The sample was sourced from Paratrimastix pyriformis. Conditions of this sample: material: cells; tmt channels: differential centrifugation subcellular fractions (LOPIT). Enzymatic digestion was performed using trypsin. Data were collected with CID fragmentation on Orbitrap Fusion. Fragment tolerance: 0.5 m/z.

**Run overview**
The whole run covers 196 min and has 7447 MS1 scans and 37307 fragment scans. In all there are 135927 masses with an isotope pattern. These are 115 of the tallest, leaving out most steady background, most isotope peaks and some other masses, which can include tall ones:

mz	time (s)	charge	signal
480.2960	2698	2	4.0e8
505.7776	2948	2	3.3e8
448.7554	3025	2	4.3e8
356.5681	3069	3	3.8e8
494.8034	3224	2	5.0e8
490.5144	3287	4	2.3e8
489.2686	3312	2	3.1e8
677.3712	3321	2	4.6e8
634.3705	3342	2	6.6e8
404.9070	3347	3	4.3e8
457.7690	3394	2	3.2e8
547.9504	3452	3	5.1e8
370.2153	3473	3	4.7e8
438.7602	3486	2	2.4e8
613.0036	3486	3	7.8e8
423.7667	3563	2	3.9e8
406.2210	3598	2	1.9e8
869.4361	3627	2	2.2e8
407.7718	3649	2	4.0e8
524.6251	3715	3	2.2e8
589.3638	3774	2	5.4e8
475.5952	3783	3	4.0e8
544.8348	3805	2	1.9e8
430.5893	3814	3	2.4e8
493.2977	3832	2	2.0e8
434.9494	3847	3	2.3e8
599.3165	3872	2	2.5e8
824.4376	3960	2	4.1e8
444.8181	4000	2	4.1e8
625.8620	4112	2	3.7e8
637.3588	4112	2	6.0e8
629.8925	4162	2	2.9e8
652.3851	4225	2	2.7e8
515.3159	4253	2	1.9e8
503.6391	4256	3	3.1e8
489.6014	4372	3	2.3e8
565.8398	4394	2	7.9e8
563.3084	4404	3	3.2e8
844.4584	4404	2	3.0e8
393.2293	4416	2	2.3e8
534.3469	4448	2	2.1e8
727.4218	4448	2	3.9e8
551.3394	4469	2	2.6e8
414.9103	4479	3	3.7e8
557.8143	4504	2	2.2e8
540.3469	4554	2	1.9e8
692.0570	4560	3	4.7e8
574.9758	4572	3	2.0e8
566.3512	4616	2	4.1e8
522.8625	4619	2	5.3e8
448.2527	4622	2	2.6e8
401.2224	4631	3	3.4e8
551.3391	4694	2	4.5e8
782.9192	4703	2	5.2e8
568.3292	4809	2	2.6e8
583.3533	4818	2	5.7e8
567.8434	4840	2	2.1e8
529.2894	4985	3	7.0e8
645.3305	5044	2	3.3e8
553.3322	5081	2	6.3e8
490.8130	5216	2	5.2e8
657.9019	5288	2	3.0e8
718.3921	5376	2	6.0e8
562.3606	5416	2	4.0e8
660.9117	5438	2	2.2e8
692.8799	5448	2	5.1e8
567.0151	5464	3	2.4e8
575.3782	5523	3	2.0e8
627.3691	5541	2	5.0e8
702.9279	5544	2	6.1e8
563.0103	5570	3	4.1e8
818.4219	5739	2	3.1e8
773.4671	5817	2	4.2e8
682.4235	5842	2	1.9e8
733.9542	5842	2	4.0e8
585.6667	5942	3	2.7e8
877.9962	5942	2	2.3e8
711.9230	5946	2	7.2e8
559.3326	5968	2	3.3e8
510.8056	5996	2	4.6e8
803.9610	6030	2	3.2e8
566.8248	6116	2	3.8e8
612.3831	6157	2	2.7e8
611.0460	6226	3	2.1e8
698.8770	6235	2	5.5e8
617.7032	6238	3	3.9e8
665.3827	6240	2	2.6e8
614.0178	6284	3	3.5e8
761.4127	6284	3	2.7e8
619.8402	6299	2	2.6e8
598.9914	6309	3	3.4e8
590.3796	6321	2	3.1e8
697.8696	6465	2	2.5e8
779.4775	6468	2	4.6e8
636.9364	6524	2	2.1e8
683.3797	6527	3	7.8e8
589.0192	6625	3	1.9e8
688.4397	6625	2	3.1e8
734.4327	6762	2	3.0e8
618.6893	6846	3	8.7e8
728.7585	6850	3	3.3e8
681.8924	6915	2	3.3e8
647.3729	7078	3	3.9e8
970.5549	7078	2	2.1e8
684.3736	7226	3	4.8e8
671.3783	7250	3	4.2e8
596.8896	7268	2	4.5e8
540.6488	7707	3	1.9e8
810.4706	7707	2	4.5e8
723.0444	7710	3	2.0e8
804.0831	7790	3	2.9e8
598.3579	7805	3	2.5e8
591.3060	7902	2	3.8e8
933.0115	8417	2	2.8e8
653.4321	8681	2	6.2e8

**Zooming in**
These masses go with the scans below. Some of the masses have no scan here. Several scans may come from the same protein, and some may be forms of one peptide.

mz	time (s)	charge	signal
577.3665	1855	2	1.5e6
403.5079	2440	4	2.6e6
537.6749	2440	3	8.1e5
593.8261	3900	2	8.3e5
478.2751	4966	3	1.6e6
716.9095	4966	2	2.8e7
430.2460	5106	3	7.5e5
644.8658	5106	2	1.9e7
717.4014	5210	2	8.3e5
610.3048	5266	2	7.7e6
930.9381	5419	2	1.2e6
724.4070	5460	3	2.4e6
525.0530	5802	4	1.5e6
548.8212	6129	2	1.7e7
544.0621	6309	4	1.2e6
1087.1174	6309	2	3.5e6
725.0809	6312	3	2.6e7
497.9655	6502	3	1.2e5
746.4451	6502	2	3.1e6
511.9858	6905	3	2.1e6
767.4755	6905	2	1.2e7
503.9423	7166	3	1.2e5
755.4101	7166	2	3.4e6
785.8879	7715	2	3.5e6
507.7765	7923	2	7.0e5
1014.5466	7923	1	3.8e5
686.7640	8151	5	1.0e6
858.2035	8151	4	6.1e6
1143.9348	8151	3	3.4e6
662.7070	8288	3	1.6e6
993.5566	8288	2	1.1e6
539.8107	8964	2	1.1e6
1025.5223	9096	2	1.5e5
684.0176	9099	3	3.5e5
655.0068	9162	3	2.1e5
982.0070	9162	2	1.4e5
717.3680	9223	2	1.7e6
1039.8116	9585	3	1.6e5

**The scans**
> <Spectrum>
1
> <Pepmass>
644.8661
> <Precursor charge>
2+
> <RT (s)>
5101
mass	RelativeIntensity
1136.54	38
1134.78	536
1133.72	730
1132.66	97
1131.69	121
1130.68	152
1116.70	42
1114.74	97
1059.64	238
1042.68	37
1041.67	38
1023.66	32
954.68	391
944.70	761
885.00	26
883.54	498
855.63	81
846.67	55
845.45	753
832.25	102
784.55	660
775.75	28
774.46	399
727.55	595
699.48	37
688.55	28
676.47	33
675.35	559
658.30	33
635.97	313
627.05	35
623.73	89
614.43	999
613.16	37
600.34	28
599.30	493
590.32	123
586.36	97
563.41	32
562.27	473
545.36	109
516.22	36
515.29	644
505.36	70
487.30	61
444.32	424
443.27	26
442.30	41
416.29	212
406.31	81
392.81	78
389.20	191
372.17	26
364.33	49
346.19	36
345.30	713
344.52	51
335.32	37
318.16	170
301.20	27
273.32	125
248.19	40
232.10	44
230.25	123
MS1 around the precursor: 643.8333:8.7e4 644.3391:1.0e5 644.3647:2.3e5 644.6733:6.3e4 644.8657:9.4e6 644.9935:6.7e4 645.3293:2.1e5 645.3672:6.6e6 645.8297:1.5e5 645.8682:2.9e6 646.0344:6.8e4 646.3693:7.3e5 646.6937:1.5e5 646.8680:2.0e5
Annotation:
- y2-NH3, 318.16
- y2, 335.32
- b1, 345.30
- y3-NH3, 389.20
- y3, 406.31
- a2, 416.29
- b2, 444.32
- y4, 505.36
- b3, 515.29
- b3 13C, 516.22
- y5-NH3, 545.36
- y5, 562.27
- y5 13C, 563.41
- a4, 586.36
- b4, 614.43
- prec-H2O 2+, 635.97
- y6-NH3, 658.30
- y6, 675.35
- y6 13C, 676.47
- a5, 699.48
- b5, 727.55
- y7, 774.46
- b6, 784.55
- y8, 845.45
- a7, 855.63
- b7, 883.54
- y9, 944.70
- b8, 954.68
- b9, 1114.74
Likeliest peptide: [TMT6plex]-DVAVIGVAC[Carbamidomethyl]R 0.99

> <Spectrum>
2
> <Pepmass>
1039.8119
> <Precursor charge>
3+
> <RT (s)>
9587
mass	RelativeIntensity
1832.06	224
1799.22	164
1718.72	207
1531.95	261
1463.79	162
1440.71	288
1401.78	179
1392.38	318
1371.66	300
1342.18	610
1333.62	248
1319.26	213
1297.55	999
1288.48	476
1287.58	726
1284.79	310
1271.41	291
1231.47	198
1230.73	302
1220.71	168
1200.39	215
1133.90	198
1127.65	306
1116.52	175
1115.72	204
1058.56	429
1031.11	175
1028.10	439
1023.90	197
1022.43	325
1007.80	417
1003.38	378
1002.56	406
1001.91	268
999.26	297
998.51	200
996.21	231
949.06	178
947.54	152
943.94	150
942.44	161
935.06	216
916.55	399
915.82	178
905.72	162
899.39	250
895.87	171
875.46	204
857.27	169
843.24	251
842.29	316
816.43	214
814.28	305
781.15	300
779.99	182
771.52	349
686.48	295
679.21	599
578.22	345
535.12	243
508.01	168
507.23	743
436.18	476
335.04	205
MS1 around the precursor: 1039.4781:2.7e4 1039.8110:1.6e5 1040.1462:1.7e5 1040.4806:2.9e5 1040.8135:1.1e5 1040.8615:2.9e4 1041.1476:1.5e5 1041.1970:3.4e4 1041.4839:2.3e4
Annotation:
- y2, 335.04
- y3, 436.18
- y4, 507.23
- y5, 578.22
- y6, 679.21
- b10 2+, 686.48
- b5, 771.52
- y7, 842.29
- b13 2+, 915.82
- y16 2+, 996.21
- b7, 998.51
- b15 2+, 1001.91
- y8, 1002.56
- b16 2+, 1058.56
- y9, 1115.72
- y9 13C, 1116.52
- b8, 1127.65
- y20 2+ or y10, 1230.73
- y11, 1287.58
- y11 13C, 1288.48
- b10, 1371.66
- b22 2+, 1392.38
- b11, 1531.95
Likeliest peptide: [TMT6plex]-LADELNLEDEC[Carbamidomethyl]WLGDLC[Carbamidomethyl]YTAATC[Carbamidomethyl]R 0.99

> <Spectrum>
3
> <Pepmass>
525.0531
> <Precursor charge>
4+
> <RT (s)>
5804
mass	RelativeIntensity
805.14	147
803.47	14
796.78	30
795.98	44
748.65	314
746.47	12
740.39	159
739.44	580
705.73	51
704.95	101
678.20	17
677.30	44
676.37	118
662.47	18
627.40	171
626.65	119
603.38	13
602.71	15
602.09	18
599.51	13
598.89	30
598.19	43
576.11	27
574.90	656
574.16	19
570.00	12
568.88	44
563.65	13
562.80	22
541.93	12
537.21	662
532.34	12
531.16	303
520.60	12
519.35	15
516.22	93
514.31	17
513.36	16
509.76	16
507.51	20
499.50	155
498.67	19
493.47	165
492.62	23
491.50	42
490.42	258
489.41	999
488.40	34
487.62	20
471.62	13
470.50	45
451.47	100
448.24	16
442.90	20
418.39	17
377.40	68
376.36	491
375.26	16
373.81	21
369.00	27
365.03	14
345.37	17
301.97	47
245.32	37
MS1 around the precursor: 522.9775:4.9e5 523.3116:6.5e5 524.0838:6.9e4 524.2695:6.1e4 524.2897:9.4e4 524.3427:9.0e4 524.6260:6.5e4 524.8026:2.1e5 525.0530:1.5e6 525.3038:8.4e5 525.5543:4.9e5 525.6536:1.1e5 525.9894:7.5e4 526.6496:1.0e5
Annotation:
- y2 2+, 245.32
- y3 2+, 301.97
- y5 2+, 373.81
- y1, 376.36
- y1 13C, 377.40
- y2, 489.41
- y2 13C, 490.42
- b9 2+, 562.80
- b11 2+, 626.65
- b12 2+, 676.37
- b13 2+, 704.95
- b14-H2O 2+, 739.44
- b14 2+, 748.65
- b15 2+, 805.14
Likeliest peptide: [TMT6plex]-VNVGHMEGAAGVGSIIK[TMT6plex] 0.99

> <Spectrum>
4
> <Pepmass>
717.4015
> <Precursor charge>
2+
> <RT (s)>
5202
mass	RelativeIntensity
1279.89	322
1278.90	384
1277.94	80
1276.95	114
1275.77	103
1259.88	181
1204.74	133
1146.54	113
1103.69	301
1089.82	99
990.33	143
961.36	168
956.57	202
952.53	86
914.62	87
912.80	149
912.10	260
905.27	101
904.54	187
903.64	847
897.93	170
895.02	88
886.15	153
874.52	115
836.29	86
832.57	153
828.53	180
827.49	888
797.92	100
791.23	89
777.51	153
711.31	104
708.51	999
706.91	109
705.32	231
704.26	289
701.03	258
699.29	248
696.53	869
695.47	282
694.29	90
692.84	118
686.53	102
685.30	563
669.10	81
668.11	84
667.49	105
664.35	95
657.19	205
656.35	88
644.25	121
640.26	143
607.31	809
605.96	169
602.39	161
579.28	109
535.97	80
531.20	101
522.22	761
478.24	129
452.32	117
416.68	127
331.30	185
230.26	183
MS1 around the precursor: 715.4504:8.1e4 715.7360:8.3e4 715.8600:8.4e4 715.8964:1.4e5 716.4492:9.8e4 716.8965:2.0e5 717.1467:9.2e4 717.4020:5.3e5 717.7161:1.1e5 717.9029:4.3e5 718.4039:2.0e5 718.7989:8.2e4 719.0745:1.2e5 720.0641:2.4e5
Annotation:
- b1, 331.30
- b2, 478.24
- y5, 531.20
- a3, 579.28
- y6, 602.39
- b3, 607.31
- b4, 704.26
- prec-H2O 2+, 708.51
- y8, 827.49
- y8 13C, 828.53
- b5, 832.57
- b6, 903.64
- b6 13C, 904.54
- y9, 956.57
- b8, 1089.82
- y10, 1103.69
- b9, 1146.54
- b10, 1259.88
Likeliest peptide: [TMT6plex]-TFQ[Deamidated]PQASVGLR 0.98

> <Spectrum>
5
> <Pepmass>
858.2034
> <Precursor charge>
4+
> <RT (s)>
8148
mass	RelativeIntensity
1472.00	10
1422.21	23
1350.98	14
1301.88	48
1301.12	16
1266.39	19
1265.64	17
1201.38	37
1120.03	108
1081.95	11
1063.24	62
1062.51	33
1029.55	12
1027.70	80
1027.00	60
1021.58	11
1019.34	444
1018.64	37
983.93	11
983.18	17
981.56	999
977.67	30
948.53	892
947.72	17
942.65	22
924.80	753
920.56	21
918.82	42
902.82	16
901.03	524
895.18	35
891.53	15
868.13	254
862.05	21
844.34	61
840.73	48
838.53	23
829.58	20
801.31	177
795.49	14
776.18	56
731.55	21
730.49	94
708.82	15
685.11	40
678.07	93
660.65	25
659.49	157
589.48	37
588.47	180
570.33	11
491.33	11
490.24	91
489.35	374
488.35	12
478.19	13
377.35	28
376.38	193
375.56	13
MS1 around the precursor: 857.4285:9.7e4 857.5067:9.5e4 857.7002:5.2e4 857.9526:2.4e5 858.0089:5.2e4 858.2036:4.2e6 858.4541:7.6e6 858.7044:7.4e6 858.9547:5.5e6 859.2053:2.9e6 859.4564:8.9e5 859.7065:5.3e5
Annotation:
- y1, 376.38
- y1 13C, 377.35
- y2, 489.35
- y2 13C, 490.24
- y3, 588.47
- y3 13C, 589.48
- y4, 659.49
- y4 13C, 660.65
- b11 2+, 678.07
- y5, 730.49
- y5 13C, 731.55
- b13 2+, 776.18
- y6, 829.58
- b14 2+, 840.73
- b15 2+, 920.56
- b16 2+, 977.67
- b17 2+, 1027.00
- b18 2+, 1062.51
- b19 2+, 1120.03
- b20 2+, 1201.38
Likeliest peptide: [TMT6plex]-LNADFAGAHVEPVEC[Carbamidomethyl]NVANYEAVAAVIK[TMT6plex] 0.99

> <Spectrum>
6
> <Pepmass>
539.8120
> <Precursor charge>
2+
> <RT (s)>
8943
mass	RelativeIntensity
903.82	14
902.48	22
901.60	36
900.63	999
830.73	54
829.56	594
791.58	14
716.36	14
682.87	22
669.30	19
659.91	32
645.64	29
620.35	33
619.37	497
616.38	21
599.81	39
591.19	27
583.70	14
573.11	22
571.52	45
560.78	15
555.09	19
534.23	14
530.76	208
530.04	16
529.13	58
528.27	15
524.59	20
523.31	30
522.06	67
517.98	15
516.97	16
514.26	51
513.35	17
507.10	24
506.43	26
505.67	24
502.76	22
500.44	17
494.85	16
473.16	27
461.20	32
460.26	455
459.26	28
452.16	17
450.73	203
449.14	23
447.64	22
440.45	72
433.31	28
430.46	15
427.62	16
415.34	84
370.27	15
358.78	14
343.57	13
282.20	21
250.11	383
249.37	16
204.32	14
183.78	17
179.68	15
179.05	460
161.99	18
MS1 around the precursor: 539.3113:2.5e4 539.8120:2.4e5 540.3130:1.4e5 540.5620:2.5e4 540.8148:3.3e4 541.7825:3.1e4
Annotation:
- y1, 179.05
- y2, 250.11
- y4, 460.26
- y4 13C, 461.20
- b2, 506.43
- prec-H2O 2+, 530.76
- b3, 619.37
- b3 13C, 620.35
- b5, 829.56
- b5 13C, 830.73
- b6, 900.63
- b6 13C, 901.60
Likeliest peptide: [TMT6plex]-LYLPLAC[Carbamidomethyl] 0.99

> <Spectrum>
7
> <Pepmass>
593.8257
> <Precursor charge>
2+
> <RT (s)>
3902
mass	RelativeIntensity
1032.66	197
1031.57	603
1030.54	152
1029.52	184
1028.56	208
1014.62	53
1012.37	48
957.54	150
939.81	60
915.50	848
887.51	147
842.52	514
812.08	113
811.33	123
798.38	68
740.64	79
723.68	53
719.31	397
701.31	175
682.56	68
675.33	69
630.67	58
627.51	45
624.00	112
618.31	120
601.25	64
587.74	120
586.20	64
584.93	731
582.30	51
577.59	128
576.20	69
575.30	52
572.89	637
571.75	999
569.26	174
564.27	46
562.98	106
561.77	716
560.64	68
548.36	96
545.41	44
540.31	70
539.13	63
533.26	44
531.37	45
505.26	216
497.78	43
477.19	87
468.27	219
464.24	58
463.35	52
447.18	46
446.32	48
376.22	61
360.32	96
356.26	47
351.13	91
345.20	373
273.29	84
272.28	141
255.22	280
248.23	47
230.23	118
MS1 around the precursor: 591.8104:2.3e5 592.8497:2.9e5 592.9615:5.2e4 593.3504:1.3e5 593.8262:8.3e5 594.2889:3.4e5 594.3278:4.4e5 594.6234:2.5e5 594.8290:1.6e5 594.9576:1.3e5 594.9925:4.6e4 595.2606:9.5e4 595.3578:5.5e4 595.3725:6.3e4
Annotation:
- y2-NH3, 255.22
- y2, 272.28
- b1, 345.20
- y4, 468.27
- a2, 477.19
- b2, 505.26
- y5, 569.26
- prec-H2O 2+, 584.93
- b3-NH3, 601.25
- b3, 618.31
- y6, 682.56
- b4-H2O, 701.31
- b4, 719.31
- b5-H2O, 798.38
- y7, 842.52
- a6, 887.51
- b6, 915.50
Likeliest peptide: [TMT6plex]-DC[Carbamidomethyl]ITPVPR 0.99

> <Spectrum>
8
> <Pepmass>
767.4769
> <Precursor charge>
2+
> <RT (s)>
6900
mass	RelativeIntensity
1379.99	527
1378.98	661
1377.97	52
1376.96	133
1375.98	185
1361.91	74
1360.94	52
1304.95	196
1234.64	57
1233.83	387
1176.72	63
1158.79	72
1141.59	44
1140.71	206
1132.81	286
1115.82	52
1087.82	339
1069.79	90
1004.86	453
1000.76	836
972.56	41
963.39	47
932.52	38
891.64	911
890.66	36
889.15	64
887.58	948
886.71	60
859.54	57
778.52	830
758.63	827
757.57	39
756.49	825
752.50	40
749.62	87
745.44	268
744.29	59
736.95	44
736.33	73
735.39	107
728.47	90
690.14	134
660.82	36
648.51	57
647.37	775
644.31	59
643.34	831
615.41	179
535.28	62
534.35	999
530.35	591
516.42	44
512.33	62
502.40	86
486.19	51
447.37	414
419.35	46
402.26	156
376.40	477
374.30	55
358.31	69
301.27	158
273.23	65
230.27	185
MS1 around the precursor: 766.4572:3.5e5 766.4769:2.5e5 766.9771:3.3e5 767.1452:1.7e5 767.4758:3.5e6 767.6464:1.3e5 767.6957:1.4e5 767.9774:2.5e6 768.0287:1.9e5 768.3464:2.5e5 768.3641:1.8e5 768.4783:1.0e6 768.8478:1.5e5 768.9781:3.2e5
Annotation:
- a1, 273.23
- b1, 301.27
- y1-H2O, 358.31
- a2, 374.30
- y1, 376.40
- b2, 402.26
- y2, 447.37
- a3, 502.40
- b3-H2O, 512.33
- y3-H2O, 516.42
- b3, 530.35
- y3, 534.35
- y3 13C, 535.28
- a4, 615.41
- b4, 643.34
- b4 13C, 644.31
- y4, 647.37
- y4 13C, 648.51
- a5, 728.47
- b5, 756.49
- b5 13C, 757.57
- prec-H2O 2+, 758.63
- y5, 778.52
- a6, 859.54
- b6, 887.58
- y6, 891.64
- b7, 1000.76
- y7, 1004.86
- b8-H2O, 1069.79
- b8, 1087.82
- y8-NH3, 1115.82
- y8, 1132.81
- b9-H2O, 1140.71
- b9, 1158.79
- y9, 1233.83
- y9 13C, 1234.64
Likeliest peptide: [TMT6plex]-ATQLLMLSAK[TMT6plex] 0.99

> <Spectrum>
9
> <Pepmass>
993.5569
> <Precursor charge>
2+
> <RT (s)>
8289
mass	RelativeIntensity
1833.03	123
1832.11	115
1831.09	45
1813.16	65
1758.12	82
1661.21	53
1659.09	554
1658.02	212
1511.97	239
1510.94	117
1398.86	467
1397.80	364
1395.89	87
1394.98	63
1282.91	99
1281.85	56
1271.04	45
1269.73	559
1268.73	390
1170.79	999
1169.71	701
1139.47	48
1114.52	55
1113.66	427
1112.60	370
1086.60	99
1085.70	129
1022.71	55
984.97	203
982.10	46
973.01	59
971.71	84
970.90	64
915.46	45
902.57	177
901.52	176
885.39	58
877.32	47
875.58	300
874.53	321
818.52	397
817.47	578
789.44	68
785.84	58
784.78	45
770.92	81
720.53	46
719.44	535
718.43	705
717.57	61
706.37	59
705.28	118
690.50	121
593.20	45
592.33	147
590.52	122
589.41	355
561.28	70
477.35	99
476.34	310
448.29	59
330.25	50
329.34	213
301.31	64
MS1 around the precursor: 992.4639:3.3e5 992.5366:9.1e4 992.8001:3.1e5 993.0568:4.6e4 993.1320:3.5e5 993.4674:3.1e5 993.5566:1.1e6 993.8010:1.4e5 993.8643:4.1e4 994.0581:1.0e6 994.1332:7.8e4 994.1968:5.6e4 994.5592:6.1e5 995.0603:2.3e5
Annotation:
- a1, 301.31
- b1, 329.34
- y4, 448.29
- b2, 476.34
- b2 13C, 477.35
- b3, 589.41
- b3 13C, 590.52
- y6, 592.33
- y6 13C, 593.20
- a4, 690.50
- y7, 705.28
- y7 13C, 706.37
- b4, 718.43
- a5, 789.44
- b5, 817.47
- b6, 874.53
- y9, 901.52
- b7, 971.71
- b8, 1085.70
- b8 13C, 1086.60
- y11, 1112.60
- y12, 1169.71
- y13, 1268.73
- b10, 1281.85
- b11, 1394.98
- y14, 1397.80
- y15, 1510.94
- y16, 1658.02
Likeliest peptide: [TMT6plex]-VFIEVGPNPVLSGMAAR 0.99

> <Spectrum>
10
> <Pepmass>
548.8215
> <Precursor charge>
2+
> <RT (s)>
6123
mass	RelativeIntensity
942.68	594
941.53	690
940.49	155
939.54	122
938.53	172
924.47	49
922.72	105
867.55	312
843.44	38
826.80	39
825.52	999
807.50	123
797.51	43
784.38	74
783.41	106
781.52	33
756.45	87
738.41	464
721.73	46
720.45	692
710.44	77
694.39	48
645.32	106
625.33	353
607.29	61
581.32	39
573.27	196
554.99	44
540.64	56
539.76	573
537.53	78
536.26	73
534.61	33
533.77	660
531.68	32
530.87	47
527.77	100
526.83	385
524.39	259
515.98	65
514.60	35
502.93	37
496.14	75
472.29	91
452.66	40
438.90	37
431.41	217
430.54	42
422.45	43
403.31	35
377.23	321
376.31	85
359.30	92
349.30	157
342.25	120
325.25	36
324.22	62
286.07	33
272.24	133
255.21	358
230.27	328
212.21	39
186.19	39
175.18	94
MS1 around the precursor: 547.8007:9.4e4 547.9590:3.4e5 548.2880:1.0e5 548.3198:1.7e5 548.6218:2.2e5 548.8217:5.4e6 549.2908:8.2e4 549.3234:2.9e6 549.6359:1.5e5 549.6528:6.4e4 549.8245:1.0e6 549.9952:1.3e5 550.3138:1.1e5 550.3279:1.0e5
Annotation:
- y1, 175.18
- y2-NH3, 255.21
- y2, 272.24
- y3-NH3, 342.25
- a1, 349.30
- y3, 359.30
- b1, 377.23
- y4, 472.29
- b2, 524.39
- prec-H2O 2+, 539.76
- y5, 573.27
- b3-H2O, 607.29
- b3, 625.33
- a4, 710.44
- y6, 720.45
- b4, 738.41
- a5, 797.51
- b5-H2O, 807.50
- b5, 825.52
Likeliest peptide: [TMT6plex]-FFTISPR 0.99

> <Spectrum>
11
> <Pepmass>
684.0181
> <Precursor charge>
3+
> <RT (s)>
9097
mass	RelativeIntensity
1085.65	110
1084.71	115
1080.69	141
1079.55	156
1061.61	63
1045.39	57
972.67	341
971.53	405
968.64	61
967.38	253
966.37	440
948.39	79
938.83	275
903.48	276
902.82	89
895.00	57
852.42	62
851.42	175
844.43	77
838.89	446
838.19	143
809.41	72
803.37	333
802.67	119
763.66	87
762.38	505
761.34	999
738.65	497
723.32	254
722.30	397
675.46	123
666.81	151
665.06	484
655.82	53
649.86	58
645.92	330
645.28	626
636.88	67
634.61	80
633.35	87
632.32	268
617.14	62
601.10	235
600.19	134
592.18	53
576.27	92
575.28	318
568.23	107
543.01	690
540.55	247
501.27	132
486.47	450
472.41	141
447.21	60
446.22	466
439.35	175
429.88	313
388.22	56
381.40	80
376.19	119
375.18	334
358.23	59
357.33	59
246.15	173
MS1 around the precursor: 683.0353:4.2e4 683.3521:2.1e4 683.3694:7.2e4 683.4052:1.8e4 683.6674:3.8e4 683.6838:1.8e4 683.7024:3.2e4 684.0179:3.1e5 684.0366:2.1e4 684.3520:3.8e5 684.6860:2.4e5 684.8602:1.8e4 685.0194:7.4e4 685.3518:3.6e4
Annotation:
- y2, 246.15
- y3-NH3, 358.23
- y3, 375.18
- y3 13C, 376.19
- b2, 388.22
- y4, 446.22
- y4 13C, 447.21
- b3, 501.27
- y9 2+, 540.55
- b8 2+, 543.01
- y5, 575.28
- y5 13C, 576.27
- b9 2+, 600.19
- b4, 632.32
- b4 13C, 633.35
- y11 2+, 645.28
- b10-H2O 2+, 655.82
- b10 2+, 665.06
- y6, 722.30
- b11 2+, 738.65
- b5, 761.34
- b5 13C, 762.38
- b12 2+, 803.37
- b13 2+, 838.89
- y7, 851.42
- y7 13C, 852.42
- b14 2+, 902.82
- b15 2+, 938.83
- y8-H2O, 948.39
- y8, 966.37
- y8 13C, 967.38
- b7, 971.53
- y9, 1079.55
- b8, 1084.71
Likeliest peptide: [TMT6plex]-SALMEPILDEFEAEAR 0.99

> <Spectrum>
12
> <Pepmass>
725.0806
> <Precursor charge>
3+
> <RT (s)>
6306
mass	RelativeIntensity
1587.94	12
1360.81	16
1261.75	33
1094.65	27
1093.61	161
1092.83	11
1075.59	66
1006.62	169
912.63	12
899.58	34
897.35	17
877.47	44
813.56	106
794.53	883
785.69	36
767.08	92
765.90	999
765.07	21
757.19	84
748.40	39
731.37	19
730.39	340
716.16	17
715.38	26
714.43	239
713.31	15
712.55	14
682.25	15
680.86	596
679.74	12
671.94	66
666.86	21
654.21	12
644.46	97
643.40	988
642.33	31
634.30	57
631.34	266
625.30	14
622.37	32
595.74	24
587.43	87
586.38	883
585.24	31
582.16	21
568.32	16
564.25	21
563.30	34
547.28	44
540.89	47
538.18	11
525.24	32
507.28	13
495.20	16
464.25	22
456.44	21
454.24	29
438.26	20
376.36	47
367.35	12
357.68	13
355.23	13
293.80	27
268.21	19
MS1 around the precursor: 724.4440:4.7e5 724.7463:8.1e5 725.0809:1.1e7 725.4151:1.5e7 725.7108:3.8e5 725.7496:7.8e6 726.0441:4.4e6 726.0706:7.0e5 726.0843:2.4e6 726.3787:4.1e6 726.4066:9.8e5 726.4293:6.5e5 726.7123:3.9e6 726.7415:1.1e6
Annotation:
- y3 2+, 293.80
- y1, 376.36
- b2, 464.25
- y9 2+, 540.89
- b8 2+, 547.28
- b3, 563.30
- y3, 586.38
- y3 13C, 587.43
- b9 2+, 595.74
- b10-H2O 2+, 622.37
- b10 2+, 631.34
- b4, 634.30
- y4, 643.40
- y4 13C, 644.46
- b11-H2O 2+, 671.94
- b11 2+, 680.86
- y5, 714.43
- y5 13C, 715.38
- b12 2+, 730.39
- b5, 748.40
- b13-H2O 2+, 757.19
- b13 2+, 765.90
- b14 2+, 794.53
- y6, 813.56
- b6, 877.47
- b16 2+, 899.58
- y7, 912.63
- b7, 1006.62
- b8-H2O, 1075.59
- b8, 1093.61
- b8 13C, 1094.65
- b10, 1261.75
Likeliest peptide: [TMT6plex]-AYVANEESPAVVAGPLK[TMT6plex] 0.99

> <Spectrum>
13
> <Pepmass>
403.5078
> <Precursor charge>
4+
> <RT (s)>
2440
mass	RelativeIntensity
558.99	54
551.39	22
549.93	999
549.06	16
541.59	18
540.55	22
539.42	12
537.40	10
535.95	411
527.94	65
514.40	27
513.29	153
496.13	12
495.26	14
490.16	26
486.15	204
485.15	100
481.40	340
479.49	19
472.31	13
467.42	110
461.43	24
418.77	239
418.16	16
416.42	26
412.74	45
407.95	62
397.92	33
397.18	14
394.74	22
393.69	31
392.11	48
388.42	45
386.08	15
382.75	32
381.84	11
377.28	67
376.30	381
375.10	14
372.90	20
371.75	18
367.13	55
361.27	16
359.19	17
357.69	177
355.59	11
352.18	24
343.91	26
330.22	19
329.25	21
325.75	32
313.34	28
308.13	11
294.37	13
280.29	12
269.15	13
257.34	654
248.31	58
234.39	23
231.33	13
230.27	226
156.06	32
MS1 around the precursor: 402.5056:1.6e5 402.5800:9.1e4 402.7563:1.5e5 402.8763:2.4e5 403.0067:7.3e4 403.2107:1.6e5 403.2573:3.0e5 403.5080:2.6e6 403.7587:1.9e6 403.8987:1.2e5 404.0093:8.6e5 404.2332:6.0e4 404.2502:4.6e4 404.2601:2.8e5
Annotation:
- y2 2+, 257.34
- y1, 376.30
- y1 13C, 377.28
- b4 2+, 481.40
- y2, 513.29
- y2 13C, 514.40
- b5 2+, 549.93
Likeliest peptide: [TMT6plex]-K[TMT6plex]VQFHHK[TMT6plex] 0.99

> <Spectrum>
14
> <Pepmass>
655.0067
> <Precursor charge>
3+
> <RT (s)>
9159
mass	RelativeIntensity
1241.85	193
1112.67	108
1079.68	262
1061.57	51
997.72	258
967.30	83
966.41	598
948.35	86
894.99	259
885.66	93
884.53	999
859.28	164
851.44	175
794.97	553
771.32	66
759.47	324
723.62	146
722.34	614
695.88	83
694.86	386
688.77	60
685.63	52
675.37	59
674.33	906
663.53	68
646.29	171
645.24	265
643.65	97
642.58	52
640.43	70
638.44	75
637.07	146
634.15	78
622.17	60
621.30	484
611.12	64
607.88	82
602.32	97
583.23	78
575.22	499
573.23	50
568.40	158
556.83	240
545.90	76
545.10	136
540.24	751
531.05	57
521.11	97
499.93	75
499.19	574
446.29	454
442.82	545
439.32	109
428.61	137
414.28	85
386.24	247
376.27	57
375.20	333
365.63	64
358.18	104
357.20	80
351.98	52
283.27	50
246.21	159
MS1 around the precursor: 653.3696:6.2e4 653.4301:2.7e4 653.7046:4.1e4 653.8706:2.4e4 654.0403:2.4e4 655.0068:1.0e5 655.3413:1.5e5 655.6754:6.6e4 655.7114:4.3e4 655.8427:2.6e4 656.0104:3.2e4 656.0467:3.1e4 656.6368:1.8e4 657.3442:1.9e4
Against scan 11, this peptide measures about 87.03 Da lighter. Shared peaks include that scan's y4, y5, y6, y7, y8, y9, y9 2+ and y11 2+. Moved by the same mass, divided by the ion's charge: scan 11's b3 to 414.28 (b2 here), b5 to 674.33 (b4 here), b7 to 884.53 (b6 here), b8 to 997.72 (b7 here), b8 2+ to 499.19 (b7 2+ here).
Annotation:
- y2, 246.21
- y3-H2O, 357.20
- y3-NH3, 358.18
- y3, 375.20
- y3 13C, 376.27
- a2 or b5 2+, 386.24
- b2, 414.28
- b6 2+, 442.82
- y4, 446.29
- b7 2+, 499.19
- y9 2+, 540.24
- b8 2+, 556.83
- y5, 575.22
- b9 2+, 621.30
- y11 2+, 645.24
- b4, 674.33
- b4 13C, 675.37
- b10 2+, 694.86
- y6, 722.34
- b11 2+, 759.47
- b5, 771.32
- b12 2+, 794.97
- y7, 851.44
- b13 2+, 859.28
- b6, 884.53
- b6 13C, 885.66
- b14 2+, 894.99
- y8, 966.41
- y8 13C, 967.30
- b7, 997.72
- y9-H2O, 1061.57
- y9, 1079.68
- b8, 1112.67
Likeliest peptide: [TMT6plex]-ALMEPILDEFEAEAR 0.99

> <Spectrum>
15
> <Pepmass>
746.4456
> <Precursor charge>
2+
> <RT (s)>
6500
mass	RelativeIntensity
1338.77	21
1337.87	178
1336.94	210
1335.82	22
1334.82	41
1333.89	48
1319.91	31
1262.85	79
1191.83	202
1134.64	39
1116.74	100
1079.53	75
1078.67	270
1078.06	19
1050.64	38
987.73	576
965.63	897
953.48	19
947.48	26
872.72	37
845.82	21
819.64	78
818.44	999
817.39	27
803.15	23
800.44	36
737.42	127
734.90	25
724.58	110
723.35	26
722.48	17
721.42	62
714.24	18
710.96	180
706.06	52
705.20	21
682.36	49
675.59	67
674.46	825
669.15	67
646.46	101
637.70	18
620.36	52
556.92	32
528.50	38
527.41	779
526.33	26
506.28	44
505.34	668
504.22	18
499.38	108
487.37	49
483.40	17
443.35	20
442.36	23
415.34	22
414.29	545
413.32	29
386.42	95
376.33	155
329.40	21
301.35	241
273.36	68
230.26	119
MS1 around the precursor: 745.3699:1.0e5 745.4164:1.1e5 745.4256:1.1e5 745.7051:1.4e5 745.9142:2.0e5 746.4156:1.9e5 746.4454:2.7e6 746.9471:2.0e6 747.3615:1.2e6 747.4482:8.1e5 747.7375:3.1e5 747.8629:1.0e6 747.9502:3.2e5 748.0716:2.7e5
Annotation:
- a1, 273.36
- b1, 301.35
- y1, 376.33
- a2, 386.42
- b2, 414.29
- b2 13C, 415.34
- y2-H2O, 487.37
- a3, 499.38
- y2, 505.34
- y2 13C, 506.28
- b3, 527.41
- b3 13C, 528.50
- y3, 620.36
- a4, 646.46
- b4, 674.46
- b4 13C, 675.59
- y4, 721.42
- y4 13C, 722.48
- prec-H2O 2+, 737.42
- y5-H2O, 800.44
- y5, 818.44
- y5 13C, 819.64
- b6, 872.72
- y6-H2O, 947.48
- y6, 965.63
- b7, 987.73
- y7, 1078.67
- y7 13C, 1079.53
- b8, 1116.74
- y8, 1191.83
Likeliest peptide: [TMT6plex]-ALIFPTDEK[TMT6plex] 0.99

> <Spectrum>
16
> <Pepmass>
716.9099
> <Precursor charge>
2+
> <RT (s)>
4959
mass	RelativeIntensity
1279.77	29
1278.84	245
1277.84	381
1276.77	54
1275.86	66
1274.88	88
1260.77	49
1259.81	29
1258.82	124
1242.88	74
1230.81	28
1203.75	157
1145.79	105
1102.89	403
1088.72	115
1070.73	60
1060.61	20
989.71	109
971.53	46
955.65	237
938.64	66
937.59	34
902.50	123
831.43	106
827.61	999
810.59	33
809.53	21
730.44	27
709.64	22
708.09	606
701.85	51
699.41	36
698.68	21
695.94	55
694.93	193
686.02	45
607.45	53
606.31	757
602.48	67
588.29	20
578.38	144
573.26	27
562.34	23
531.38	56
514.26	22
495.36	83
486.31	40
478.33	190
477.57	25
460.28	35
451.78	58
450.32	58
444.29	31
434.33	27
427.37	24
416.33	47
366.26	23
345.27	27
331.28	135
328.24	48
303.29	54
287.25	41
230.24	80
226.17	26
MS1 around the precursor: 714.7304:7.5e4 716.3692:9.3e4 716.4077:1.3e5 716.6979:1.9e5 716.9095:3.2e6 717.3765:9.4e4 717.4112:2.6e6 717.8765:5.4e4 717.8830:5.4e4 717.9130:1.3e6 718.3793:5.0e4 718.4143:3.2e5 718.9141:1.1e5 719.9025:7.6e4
Relative to scan 4, this peptide measures about 0.98 Da lighter. Shared peaks include that scan's b1, b2, y5, y6 and y8.
Annotation:
- a1, 303.29
- y3-NH3, 328.24
- b1, 331.28
- y3, 345.27
- y4-NH3, 427.37
- y4, 444.29
- a2, 450.32
- b2-H2O, 460.28
- b2, 478.33
- y5, 531.38
- a3, 578.38
- b3-H2O, 588.29
- y6, 602.48
- b3, 606.31
- b3 13C, 607.45
- prec-H2O 2+, 708.09
- y7, 730.44
- y8-H2O, 809.53
- y8-NH3, 810.59
- y8, 827.61
- b5, 831.43
- b6, 902.50
- y9-H2O, 937.59
- y9-NH3, 938.64
- y9, 955.65
- b7-H2O, 971.53
- b7, 989.71
- b8-H2O, 1070.73
- b8, 1088.72
- y10, 1102.89
- b9, 1145.79
- a10, 1230.81
- b10, 1258.82
- b10 13C, 1259.81
Likeliest peptide: [TMT6plex]-TFQPQASVGLR 0.99

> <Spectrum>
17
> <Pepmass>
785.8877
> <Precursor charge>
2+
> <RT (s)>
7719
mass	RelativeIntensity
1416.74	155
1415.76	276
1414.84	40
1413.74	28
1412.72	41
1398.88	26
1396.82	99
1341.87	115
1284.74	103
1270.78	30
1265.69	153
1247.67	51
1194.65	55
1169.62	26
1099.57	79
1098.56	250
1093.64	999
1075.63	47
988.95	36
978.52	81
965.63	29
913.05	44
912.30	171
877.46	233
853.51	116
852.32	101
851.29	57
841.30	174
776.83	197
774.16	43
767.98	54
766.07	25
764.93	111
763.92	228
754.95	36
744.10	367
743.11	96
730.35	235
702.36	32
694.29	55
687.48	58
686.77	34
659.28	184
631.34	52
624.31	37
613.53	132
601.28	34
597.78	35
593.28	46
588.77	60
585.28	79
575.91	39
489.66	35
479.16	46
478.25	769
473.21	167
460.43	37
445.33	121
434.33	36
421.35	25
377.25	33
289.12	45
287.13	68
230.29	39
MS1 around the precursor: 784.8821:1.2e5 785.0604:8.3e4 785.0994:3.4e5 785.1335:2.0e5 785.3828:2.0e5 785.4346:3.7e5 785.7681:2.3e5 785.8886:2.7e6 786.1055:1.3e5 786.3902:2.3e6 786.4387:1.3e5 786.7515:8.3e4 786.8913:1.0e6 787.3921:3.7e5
Annotation:
- b1, 287.13
- y2-NH3, 289.12
- y3, 377.25
- y7 2+, 421.35
- a2, 445.33
- b2, 473.21
- y4, 478.25
- y4 13C, 479.16
- y5, 593.28
- a3, 631.34
- b3, 659.28
- y6, 694.29
- a4, 702.36
- b4, 730.35
- prec-H2O 2+, 776.83
- y7, 841.30
- b5, 877.46
- y8, 912.30
- b6, 978.52
- b7-H2O, 1075.63
- b7, 1093.64
- y9, 1098.56
- y9 13C, 1099.57
- b8, 1194.65
- b9-H2O, 1247.67
- b9, 1265.69
- y10, 1284.74
- b10, 1396.82
Likeliest peptide: [TMT6plex]-GWWAFTDTAMR 0.99

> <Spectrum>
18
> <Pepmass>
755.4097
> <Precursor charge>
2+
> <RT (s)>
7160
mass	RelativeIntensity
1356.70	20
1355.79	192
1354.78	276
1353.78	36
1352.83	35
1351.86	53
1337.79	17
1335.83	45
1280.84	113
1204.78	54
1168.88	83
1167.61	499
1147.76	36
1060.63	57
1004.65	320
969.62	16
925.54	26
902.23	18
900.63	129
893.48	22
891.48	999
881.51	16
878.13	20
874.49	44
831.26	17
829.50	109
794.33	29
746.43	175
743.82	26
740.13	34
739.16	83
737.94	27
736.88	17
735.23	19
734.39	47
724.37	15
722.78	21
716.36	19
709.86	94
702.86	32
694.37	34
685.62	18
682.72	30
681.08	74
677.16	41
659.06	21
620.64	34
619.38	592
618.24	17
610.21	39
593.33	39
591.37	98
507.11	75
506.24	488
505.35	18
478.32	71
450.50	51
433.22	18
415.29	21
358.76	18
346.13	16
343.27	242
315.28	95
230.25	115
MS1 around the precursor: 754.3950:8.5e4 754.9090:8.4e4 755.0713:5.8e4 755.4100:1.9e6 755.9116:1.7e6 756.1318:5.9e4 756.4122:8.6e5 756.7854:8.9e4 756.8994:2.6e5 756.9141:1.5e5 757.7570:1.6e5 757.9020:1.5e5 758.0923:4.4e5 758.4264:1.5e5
Against scan 6, this peptide measures about 431.20 Da heavier. The peaks in common include that scan's b2, b3, b5 and b6. Moved by the same mass: that scan's y1 to 610.21 (y5 here), y4 to 891.48 (y8 here).
Annotation:
- a1, 315.28
- b1, 343.27
- a2, 478.32
- b2, 506.24
- b2 13C, 507.11
- a3, 591.37
- y5-NH3, 593.33
- y5, 610.21
- b3, 619.38
- prec-H2O 2+, 746.43
- y7, 794.33
- b5, 829.50
- y8-NH3, 874.49
- y8, 891.48
- b6, 900.63
- y9, 1004.65
- b7, 1060.63
- b8, 1147.76
- y10, 1167.61
- b9, 1204.78
- b10, 1335.83
Likeliest peptide: [TMT6plex]-LYLPLAC[Carbamidomethyl]SGMR 0.99

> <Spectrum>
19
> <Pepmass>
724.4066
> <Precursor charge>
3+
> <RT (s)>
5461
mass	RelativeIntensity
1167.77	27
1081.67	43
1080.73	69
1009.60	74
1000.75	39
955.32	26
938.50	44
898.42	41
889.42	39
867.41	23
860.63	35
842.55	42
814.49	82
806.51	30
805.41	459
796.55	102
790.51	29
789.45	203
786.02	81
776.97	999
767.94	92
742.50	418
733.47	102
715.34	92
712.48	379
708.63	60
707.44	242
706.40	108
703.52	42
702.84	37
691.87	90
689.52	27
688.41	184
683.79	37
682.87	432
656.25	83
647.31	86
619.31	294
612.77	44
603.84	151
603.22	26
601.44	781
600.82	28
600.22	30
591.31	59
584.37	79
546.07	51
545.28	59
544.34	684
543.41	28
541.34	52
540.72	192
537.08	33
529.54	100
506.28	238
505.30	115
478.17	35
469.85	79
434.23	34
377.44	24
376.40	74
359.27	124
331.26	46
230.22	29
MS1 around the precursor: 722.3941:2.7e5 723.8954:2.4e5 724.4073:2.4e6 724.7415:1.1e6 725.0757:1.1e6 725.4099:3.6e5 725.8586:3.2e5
Annotation:
- y1-NH3, 359.27
- y1, 376.40
- y1 13C, 377.44
- b8 2+, 505.30
- b9 2+, 540.72
- y3, 544.34
- y3 13C, 545.28
- y4, 601.44
- b11-H2O 2+, 603.84
- b12-H2O 2+, 647.31
- b12 2+, 656.25
- b13-H2O 2+, 682.87
- y5, 688.41
- y5 13C, 689.52
- b13 2+, 691.87
- b14-H2O 2+, 733.47
- b14 2+, 742.50
- b15-H2O 2+, 776.97
- b15 2+, 786.02
- y6, 789.45
- y6 13C, 790.51
- b16-H2O 2+, 805.41
- b16 2+, 814.49
- y7-H2O, 842.55
- y7, 860.63
- b6, 867.41
- b18-H2O 2+, 889.42
- b18 2+, 898.42
- b7, 938.50
- b8, 1009.60
- b9, 1080.73
- b9 13C, 1081.67
- b10, 1167.77
Likeliest peptide: [TMT6plex]-AEVPQLAAASGSATSGPAK[TMT6plex] 0.99

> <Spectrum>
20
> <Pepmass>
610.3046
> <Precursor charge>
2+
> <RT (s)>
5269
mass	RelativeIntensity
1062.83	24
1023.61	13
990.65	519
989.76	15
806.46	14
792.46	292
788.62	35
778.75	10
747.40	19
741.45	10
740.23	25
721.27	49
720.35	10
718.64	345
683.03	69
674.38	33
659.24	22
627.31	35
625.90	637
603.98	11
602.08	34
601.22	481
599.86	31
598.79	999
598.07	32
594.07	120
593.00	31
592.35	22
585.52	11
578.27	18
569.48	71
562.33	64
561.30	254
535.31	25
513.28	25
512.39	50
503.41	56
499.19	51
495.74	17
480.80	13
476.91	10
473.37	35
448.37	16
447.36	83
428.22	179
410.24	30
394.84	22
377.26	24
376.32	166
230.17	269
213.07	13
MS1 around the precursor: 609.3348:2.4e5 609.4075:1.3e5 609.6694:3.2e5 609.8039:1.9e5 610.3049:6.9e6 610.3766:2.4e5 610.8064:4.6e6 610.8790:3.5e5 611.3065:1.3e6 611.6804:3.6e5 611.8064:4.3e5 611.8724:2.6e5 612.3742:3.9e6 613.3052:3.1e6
Annotation:
- y2, 230.17
- y4-H2O, 410.24
- y4, 428.22
- y5, 499.19
- b3, 561.30
- b3 13C, 562.33
- prec-H2O 2+, 601.22
- y6, 659.24
- b4, 721.27
- y7-H2O, 740.23
- b5, 792.46
- b7, 990.65
Likeliest peptide: [TMT6plex]-MTVC[Carbamidomethyl]APTPN 0.98

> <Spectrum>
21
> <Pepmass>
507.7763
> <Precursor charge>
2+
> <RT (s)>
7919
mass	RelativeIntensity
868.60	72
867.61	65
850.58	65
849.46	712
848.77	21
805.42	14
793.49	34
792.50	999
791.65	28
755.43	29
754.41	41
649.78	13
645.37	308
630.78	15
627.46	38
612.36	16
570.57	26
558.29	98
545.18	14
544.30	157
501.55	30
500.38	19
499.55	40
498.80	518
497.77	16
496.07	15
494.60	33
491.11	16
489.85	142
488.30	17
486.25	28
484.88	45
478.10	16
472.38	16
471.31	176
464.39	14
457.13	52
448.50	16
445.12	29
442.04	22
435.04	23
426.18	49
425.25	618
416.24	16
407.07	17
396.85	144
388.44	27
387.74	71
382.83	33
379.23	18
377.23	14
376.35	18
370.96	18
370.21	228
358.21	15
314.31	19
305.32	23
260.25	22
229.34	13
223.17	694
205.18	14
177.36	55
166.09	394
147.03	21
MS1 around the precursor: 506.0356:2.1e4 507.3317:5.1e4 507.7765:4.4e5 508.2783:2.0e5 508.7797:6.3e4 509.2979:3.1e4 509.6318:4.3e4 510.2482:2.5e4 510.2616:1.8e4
Annotation:
- y1, 166.09
- y2, 223.17
- y3, 370.21
- y4, 457.13
- b3, 471.31
- b3 13C, 472.38
- prec-H2O 2+, 498.80
- y5, 544.30
- y5 13C, 545.18
- b4, 558.29
- b5-H2O, 627.46
- b5, 645.37
- b6, 792.50
- b6 13C, 793.49
- b7, 849.46
- b7 13C, 850.58
Likeliest peptide: [TMT6plex]-AGISSFGF 0.99

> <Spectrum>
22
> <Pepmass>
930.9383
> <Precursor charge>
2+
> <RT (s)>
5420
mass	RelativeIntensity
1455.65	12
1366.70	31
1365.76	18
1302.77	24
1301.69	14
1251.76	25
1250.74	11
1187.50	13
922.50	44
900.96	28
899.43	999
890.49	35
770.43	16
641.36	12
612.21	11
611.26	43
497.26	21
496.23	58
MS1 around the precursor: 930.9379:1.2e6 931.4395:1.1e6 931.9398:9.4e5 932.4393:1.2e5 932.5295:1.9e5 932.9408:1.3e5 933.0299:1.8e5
Annotation:
- y4, 496.23
- y4 13C, 497.26
- y5, 611.26
- y5 13C, 612.21
- b4, 641.36
- b5, 770.43
- b6-H2O, 899.43
Likeliest peptide: [TMT6plex]-LGLQEM[Oxidation]SMDDSYAR 0.55; else [TMT6plex]-LGLQEMSM[Oxidation]DDSYAR 0.35

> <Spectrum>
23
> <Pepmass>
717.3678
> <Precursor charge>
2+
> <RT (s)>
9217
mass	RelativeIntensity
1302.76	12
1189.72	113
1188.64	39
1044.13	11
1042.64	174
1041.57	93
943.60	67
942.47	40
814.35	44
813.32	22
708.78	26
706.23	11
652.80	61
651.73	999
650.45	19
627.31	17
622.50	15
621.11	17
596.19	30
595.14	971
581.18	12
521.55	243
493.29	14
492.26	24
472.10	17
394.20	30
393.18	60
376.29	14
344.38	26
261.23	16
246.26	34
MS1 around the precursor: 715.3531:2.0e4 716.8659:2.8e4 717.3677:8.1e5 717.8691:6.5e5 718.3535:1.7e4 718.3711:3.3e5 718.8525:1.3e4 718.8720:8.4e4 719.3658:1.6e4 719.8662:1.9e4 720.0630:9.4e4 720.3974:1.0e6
Annotation:
- y2, 246.26
- b1, 344.38
- y3, 393.18
- y4, 492.26
- b4, 627.31
- b5, 813.32
- b6, 942.47
- b7, 1041.57
- b8, 1188.64
Likeliest peptide: [TMT6plex]-NPADWEVFLN 0.90

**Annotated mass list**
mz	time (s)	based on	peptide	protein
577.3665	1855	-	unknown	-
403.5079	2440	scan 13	[TMT6plex]-K[TMT6plex]VQFHHK[TMT6plex]	Narbonolide/10-deoxymethynolide synthase PikA1 (A0ABQ8U9J5)
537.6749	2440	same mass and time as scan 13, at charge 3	[TMT6plex]-K[TMT6plex]VQFHHK[TMT6plex]	Narbonolide/10-deoxymethynolide synthase PikA1 (A0ABQ8U9J5)
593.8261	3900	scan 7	[TMT6plex]-DC[Carbamidomethyl]ITPVPR	Narbonolide/10-deoxymethynolide synthase PikA1 (A0ABQ8U9J5)
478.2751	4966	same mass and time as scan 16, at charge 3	[TMT6plex]-TFQPQASVGLR	Narbonolide/10-deoxymethynolide synthase PikA1 (A0ABQ8U9J5)
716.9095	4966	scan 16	[TMT6plex]-TFQPQASVGLR	Narbonolide/10-deoxymethynolide synthase PikA1 (A0ABQ8U9J5)
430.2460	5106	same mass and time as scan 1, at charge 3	[TMT6plex]-DVAVIGVAC[Carbamidomethyl]R	Narbonolide/10-deoxymethynolide synthase PikA1 (A0ABQ8U9J5)
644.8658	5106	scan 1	[TMT6plex]-DVAVIGVAC[Carbamidomethyl]R	Narbonolide/10-deoxymethynolide synthase PikA1 (A0ABQ8U9J5)
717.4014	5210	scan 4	[TMT6plex]-TFQ[Deamidated]PQASVGLR	Narbonolide/10-deoxymethynolide synthase PikA1 (A0ABQ8U9J5)
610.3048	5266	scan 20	[TMT6plex]-MTVC[Carbamidomethyl]APTPN	Narbonolide/10-deoxymethynolide synthase PikA1 (A0ABQ8U9J5)
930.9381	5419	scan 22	[TMT6plex]-LGLQEM[Oxidation]SMDDSYAR (site uncertain)	Narbonolide/10-deoxymethynolide synthase PikA1 (A0ABQ8U9J5)
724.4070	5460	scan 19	[TMT6plex]-AEVPQLAAASGSATSGPAK[TMT6plex]	Narbonolide/10-deoxymethynolide synthase PikA1 (A0ABQ8U9J5)
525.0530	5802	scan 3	[TMT6plex]-VNVGHMEGAAGVGSIIK[TMT6plex]	Narbonolide/10-deoxymethynolide synthase PikA1 (A0ABQ8U9J5)
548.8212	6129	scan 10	[TMT6plex]-FFTISPR	Narbonolide/10-deoxymethynolide synthase PikA1 (A0ABQ8U9J5)
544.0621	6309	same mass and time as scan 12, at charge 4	[TMT6plex]-AYVANEESPAVVAGPLK[TMT6plex]	Narbonolide/10-deoxymethynolide synthase PikA1 (A0ABQ8U9J5)
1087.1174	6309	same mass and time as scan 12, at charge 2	[TMT6plex]-AYVANEESPAVVAGPLK[TMT6plex]	Narbonolide/10-deoxymethynolide synthase PikA1 (A0ABQ8U9J5)
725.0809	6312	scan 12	[TMT6plex]-AYVANEESPAVVAGPLK[TMT6plex]	Narbonolide/10-deoxymethynolide synthase PikA1 (A0ABQ8U9J5)
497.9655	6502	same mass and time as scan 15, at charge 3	[TMT6plex]-ALIFPTDEK[TMT6plex]	Narbonolide/10-deoxymethynolide synthase PikA1 (A0ABQ8U9J5)
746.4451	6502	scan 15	[TMT6plex]-ALIFPTDEK[TMT6plex]	Narbonolide/10-deoxymethynolide synthase PikA1 (A0ABQ8U9J5)
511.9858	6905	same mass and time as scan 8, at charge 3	[TMT6plex]-ATQLLMLSAK[TMT6plex]	Narbonolide/10-deoxymethynolide synthase PikA1 (A0ABQ8U9J5)
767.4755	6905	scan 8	[TMT6plex]-ATQLLMLSAK[TMT6plex]	Narbonolide/10-deoxymethynolide synthase PikA1 (A0ABQ8U9J5)
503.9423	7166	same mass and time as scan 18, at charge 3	[TMT6plex]-LYLPLAC[Carbamidomethyl]SGMR	Narbonolide/10-deoxymethynolide synthase PikA1 (A0ABQ8U9J5)
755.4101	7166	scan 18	[TMT6plex]-LYLPLAC[Carbamidomethyl]SGMR	Narbonolide/10-deoxymethynolide synthase PikA1 (A0ABQ8U9J5)
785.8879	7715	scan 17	[TMT6plex]-GWWAFTDTAMR	Narbonolide/10-deoxymethynolide synthase PikA1 (A0ABQ8U9J5)
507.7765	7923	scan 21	[TMT6plex]-AGISSFGF	Narbonolide/10-deoxymethynolide synthase PikA1 (A0ABQ8U9J5)
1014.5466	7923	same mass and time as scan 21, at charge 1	[TMT6plex]-AGISSFGF	Narbonolide/10-deoxymethynolide synthase PikA1 (A0ABQ8U9J5)
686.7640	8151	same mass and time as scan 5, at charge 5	[TMT6plex]-LNADFAGAHVEPVEC[Carbamidomethyl]NVANYEAVAAVIK[TMT6plex]	Narbonolide/10-deoxymethynolide synthase PikA1 (A0ABQ8U9J5)
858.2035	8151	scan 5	[TMT6plex]-LNADFAGAHVEPVEC[Carbamidomethyl]NVANYEAVAAVIK[TMT6plex]	Narbonolide/10-deoxymethynolide synthase PikA1 (A0ABQ8U9J5)
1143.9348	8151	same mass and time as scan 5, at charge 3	[TMT6plex]-LNADFAGAHVEPVEC[Carbamidomethyl]NVANYEAVAAVIK[TMT6plex]	Narbonolide/10-deoxymethynolide synthase PikA1 (A0ABQ8U9J5)
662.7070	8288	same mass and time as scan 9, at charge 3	[TMT6plex]-VFIEVGPNPVLSGMAAR	Narbonolide/10-deoxymethynolide synthase PikA1 (A0ABQ8U9J5)
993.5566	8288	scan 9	[TMT6plex]-VFIEVGPNPVLSGMAAR	Narbonolide/10-deoxymethynolide synthase PikA1 (A0ABQ8U9J5)
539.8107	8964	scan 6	[TMT6plex]-LYLPLAC[Carbamidomethyl]	Narbonolide/10-deoxymethynolide synthase PikA1 (A0ABQ8U9J5)
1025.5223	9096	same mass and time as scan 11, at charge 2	[TMT6plex]-SALMEPILDEFEAEAR	Narbonolide/10-deoxymethynolide synthase PikA1 (A0ABQ8U9J5)
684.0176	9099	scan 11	[TMT6plex]-SALMEPILDEFEAEAR	Narbonolide/10-deoxymethynolide synthase PikA1 (A0ABQ8U9J5)
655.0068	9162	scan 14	[TMT6plex]-ALMEPILDEFEAEAR	Narbonolide/10-deoxymethynolide synthase PikA1 (A0ABQ8U9J5)
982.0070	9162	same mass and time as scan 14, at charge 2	[TMT6plex]-ALMEPILDEFEAEAR	Narbonolide/10-deoxymethynolide synthase PikA1 (A0ABQ8U9J5)
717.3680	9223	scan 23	[TMT6plex]-NPADWEVFLN	Narbonolide/10-deoxymethynolide synthase PikA1 (A0ABQ8U9J5)
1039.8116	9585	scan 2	[TMT6plex]-LADELNLEDEC[Carbamidomethyl]WLGDLC[Carbamidomethyl]YTAATC[Carbamidomethyl]R	Narbonolide/10-deoxymethynolide synthase PikA1 (A0ABQ8U9J5)

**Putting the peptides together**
- Scans 1, 2, 3, 4, 5, 6, 7, 8, 9, 10, 11, 12, 13, 14, 15, 16, 17, 18, 19, 20, 21, 22 and 23: 22 peptides of Narbonolide/10-deoxymethynolide synthase PikA1 (PAPYR_8948, A0ABQ8U9J5). These scans cover residues 9689-9696, 9725-9734, 9751-9774, 9781-9789, 9797-9813, 10028-10050, 10107-10123, 10353-10366, 10739-10747, 10914-10924, 10999-11009, 11290-11317, 11502-11520, 11656-11665, 11685-11692, 11729-11735, 11996-12012, 12513-12522 and 12811-12821 of its 17079 residues.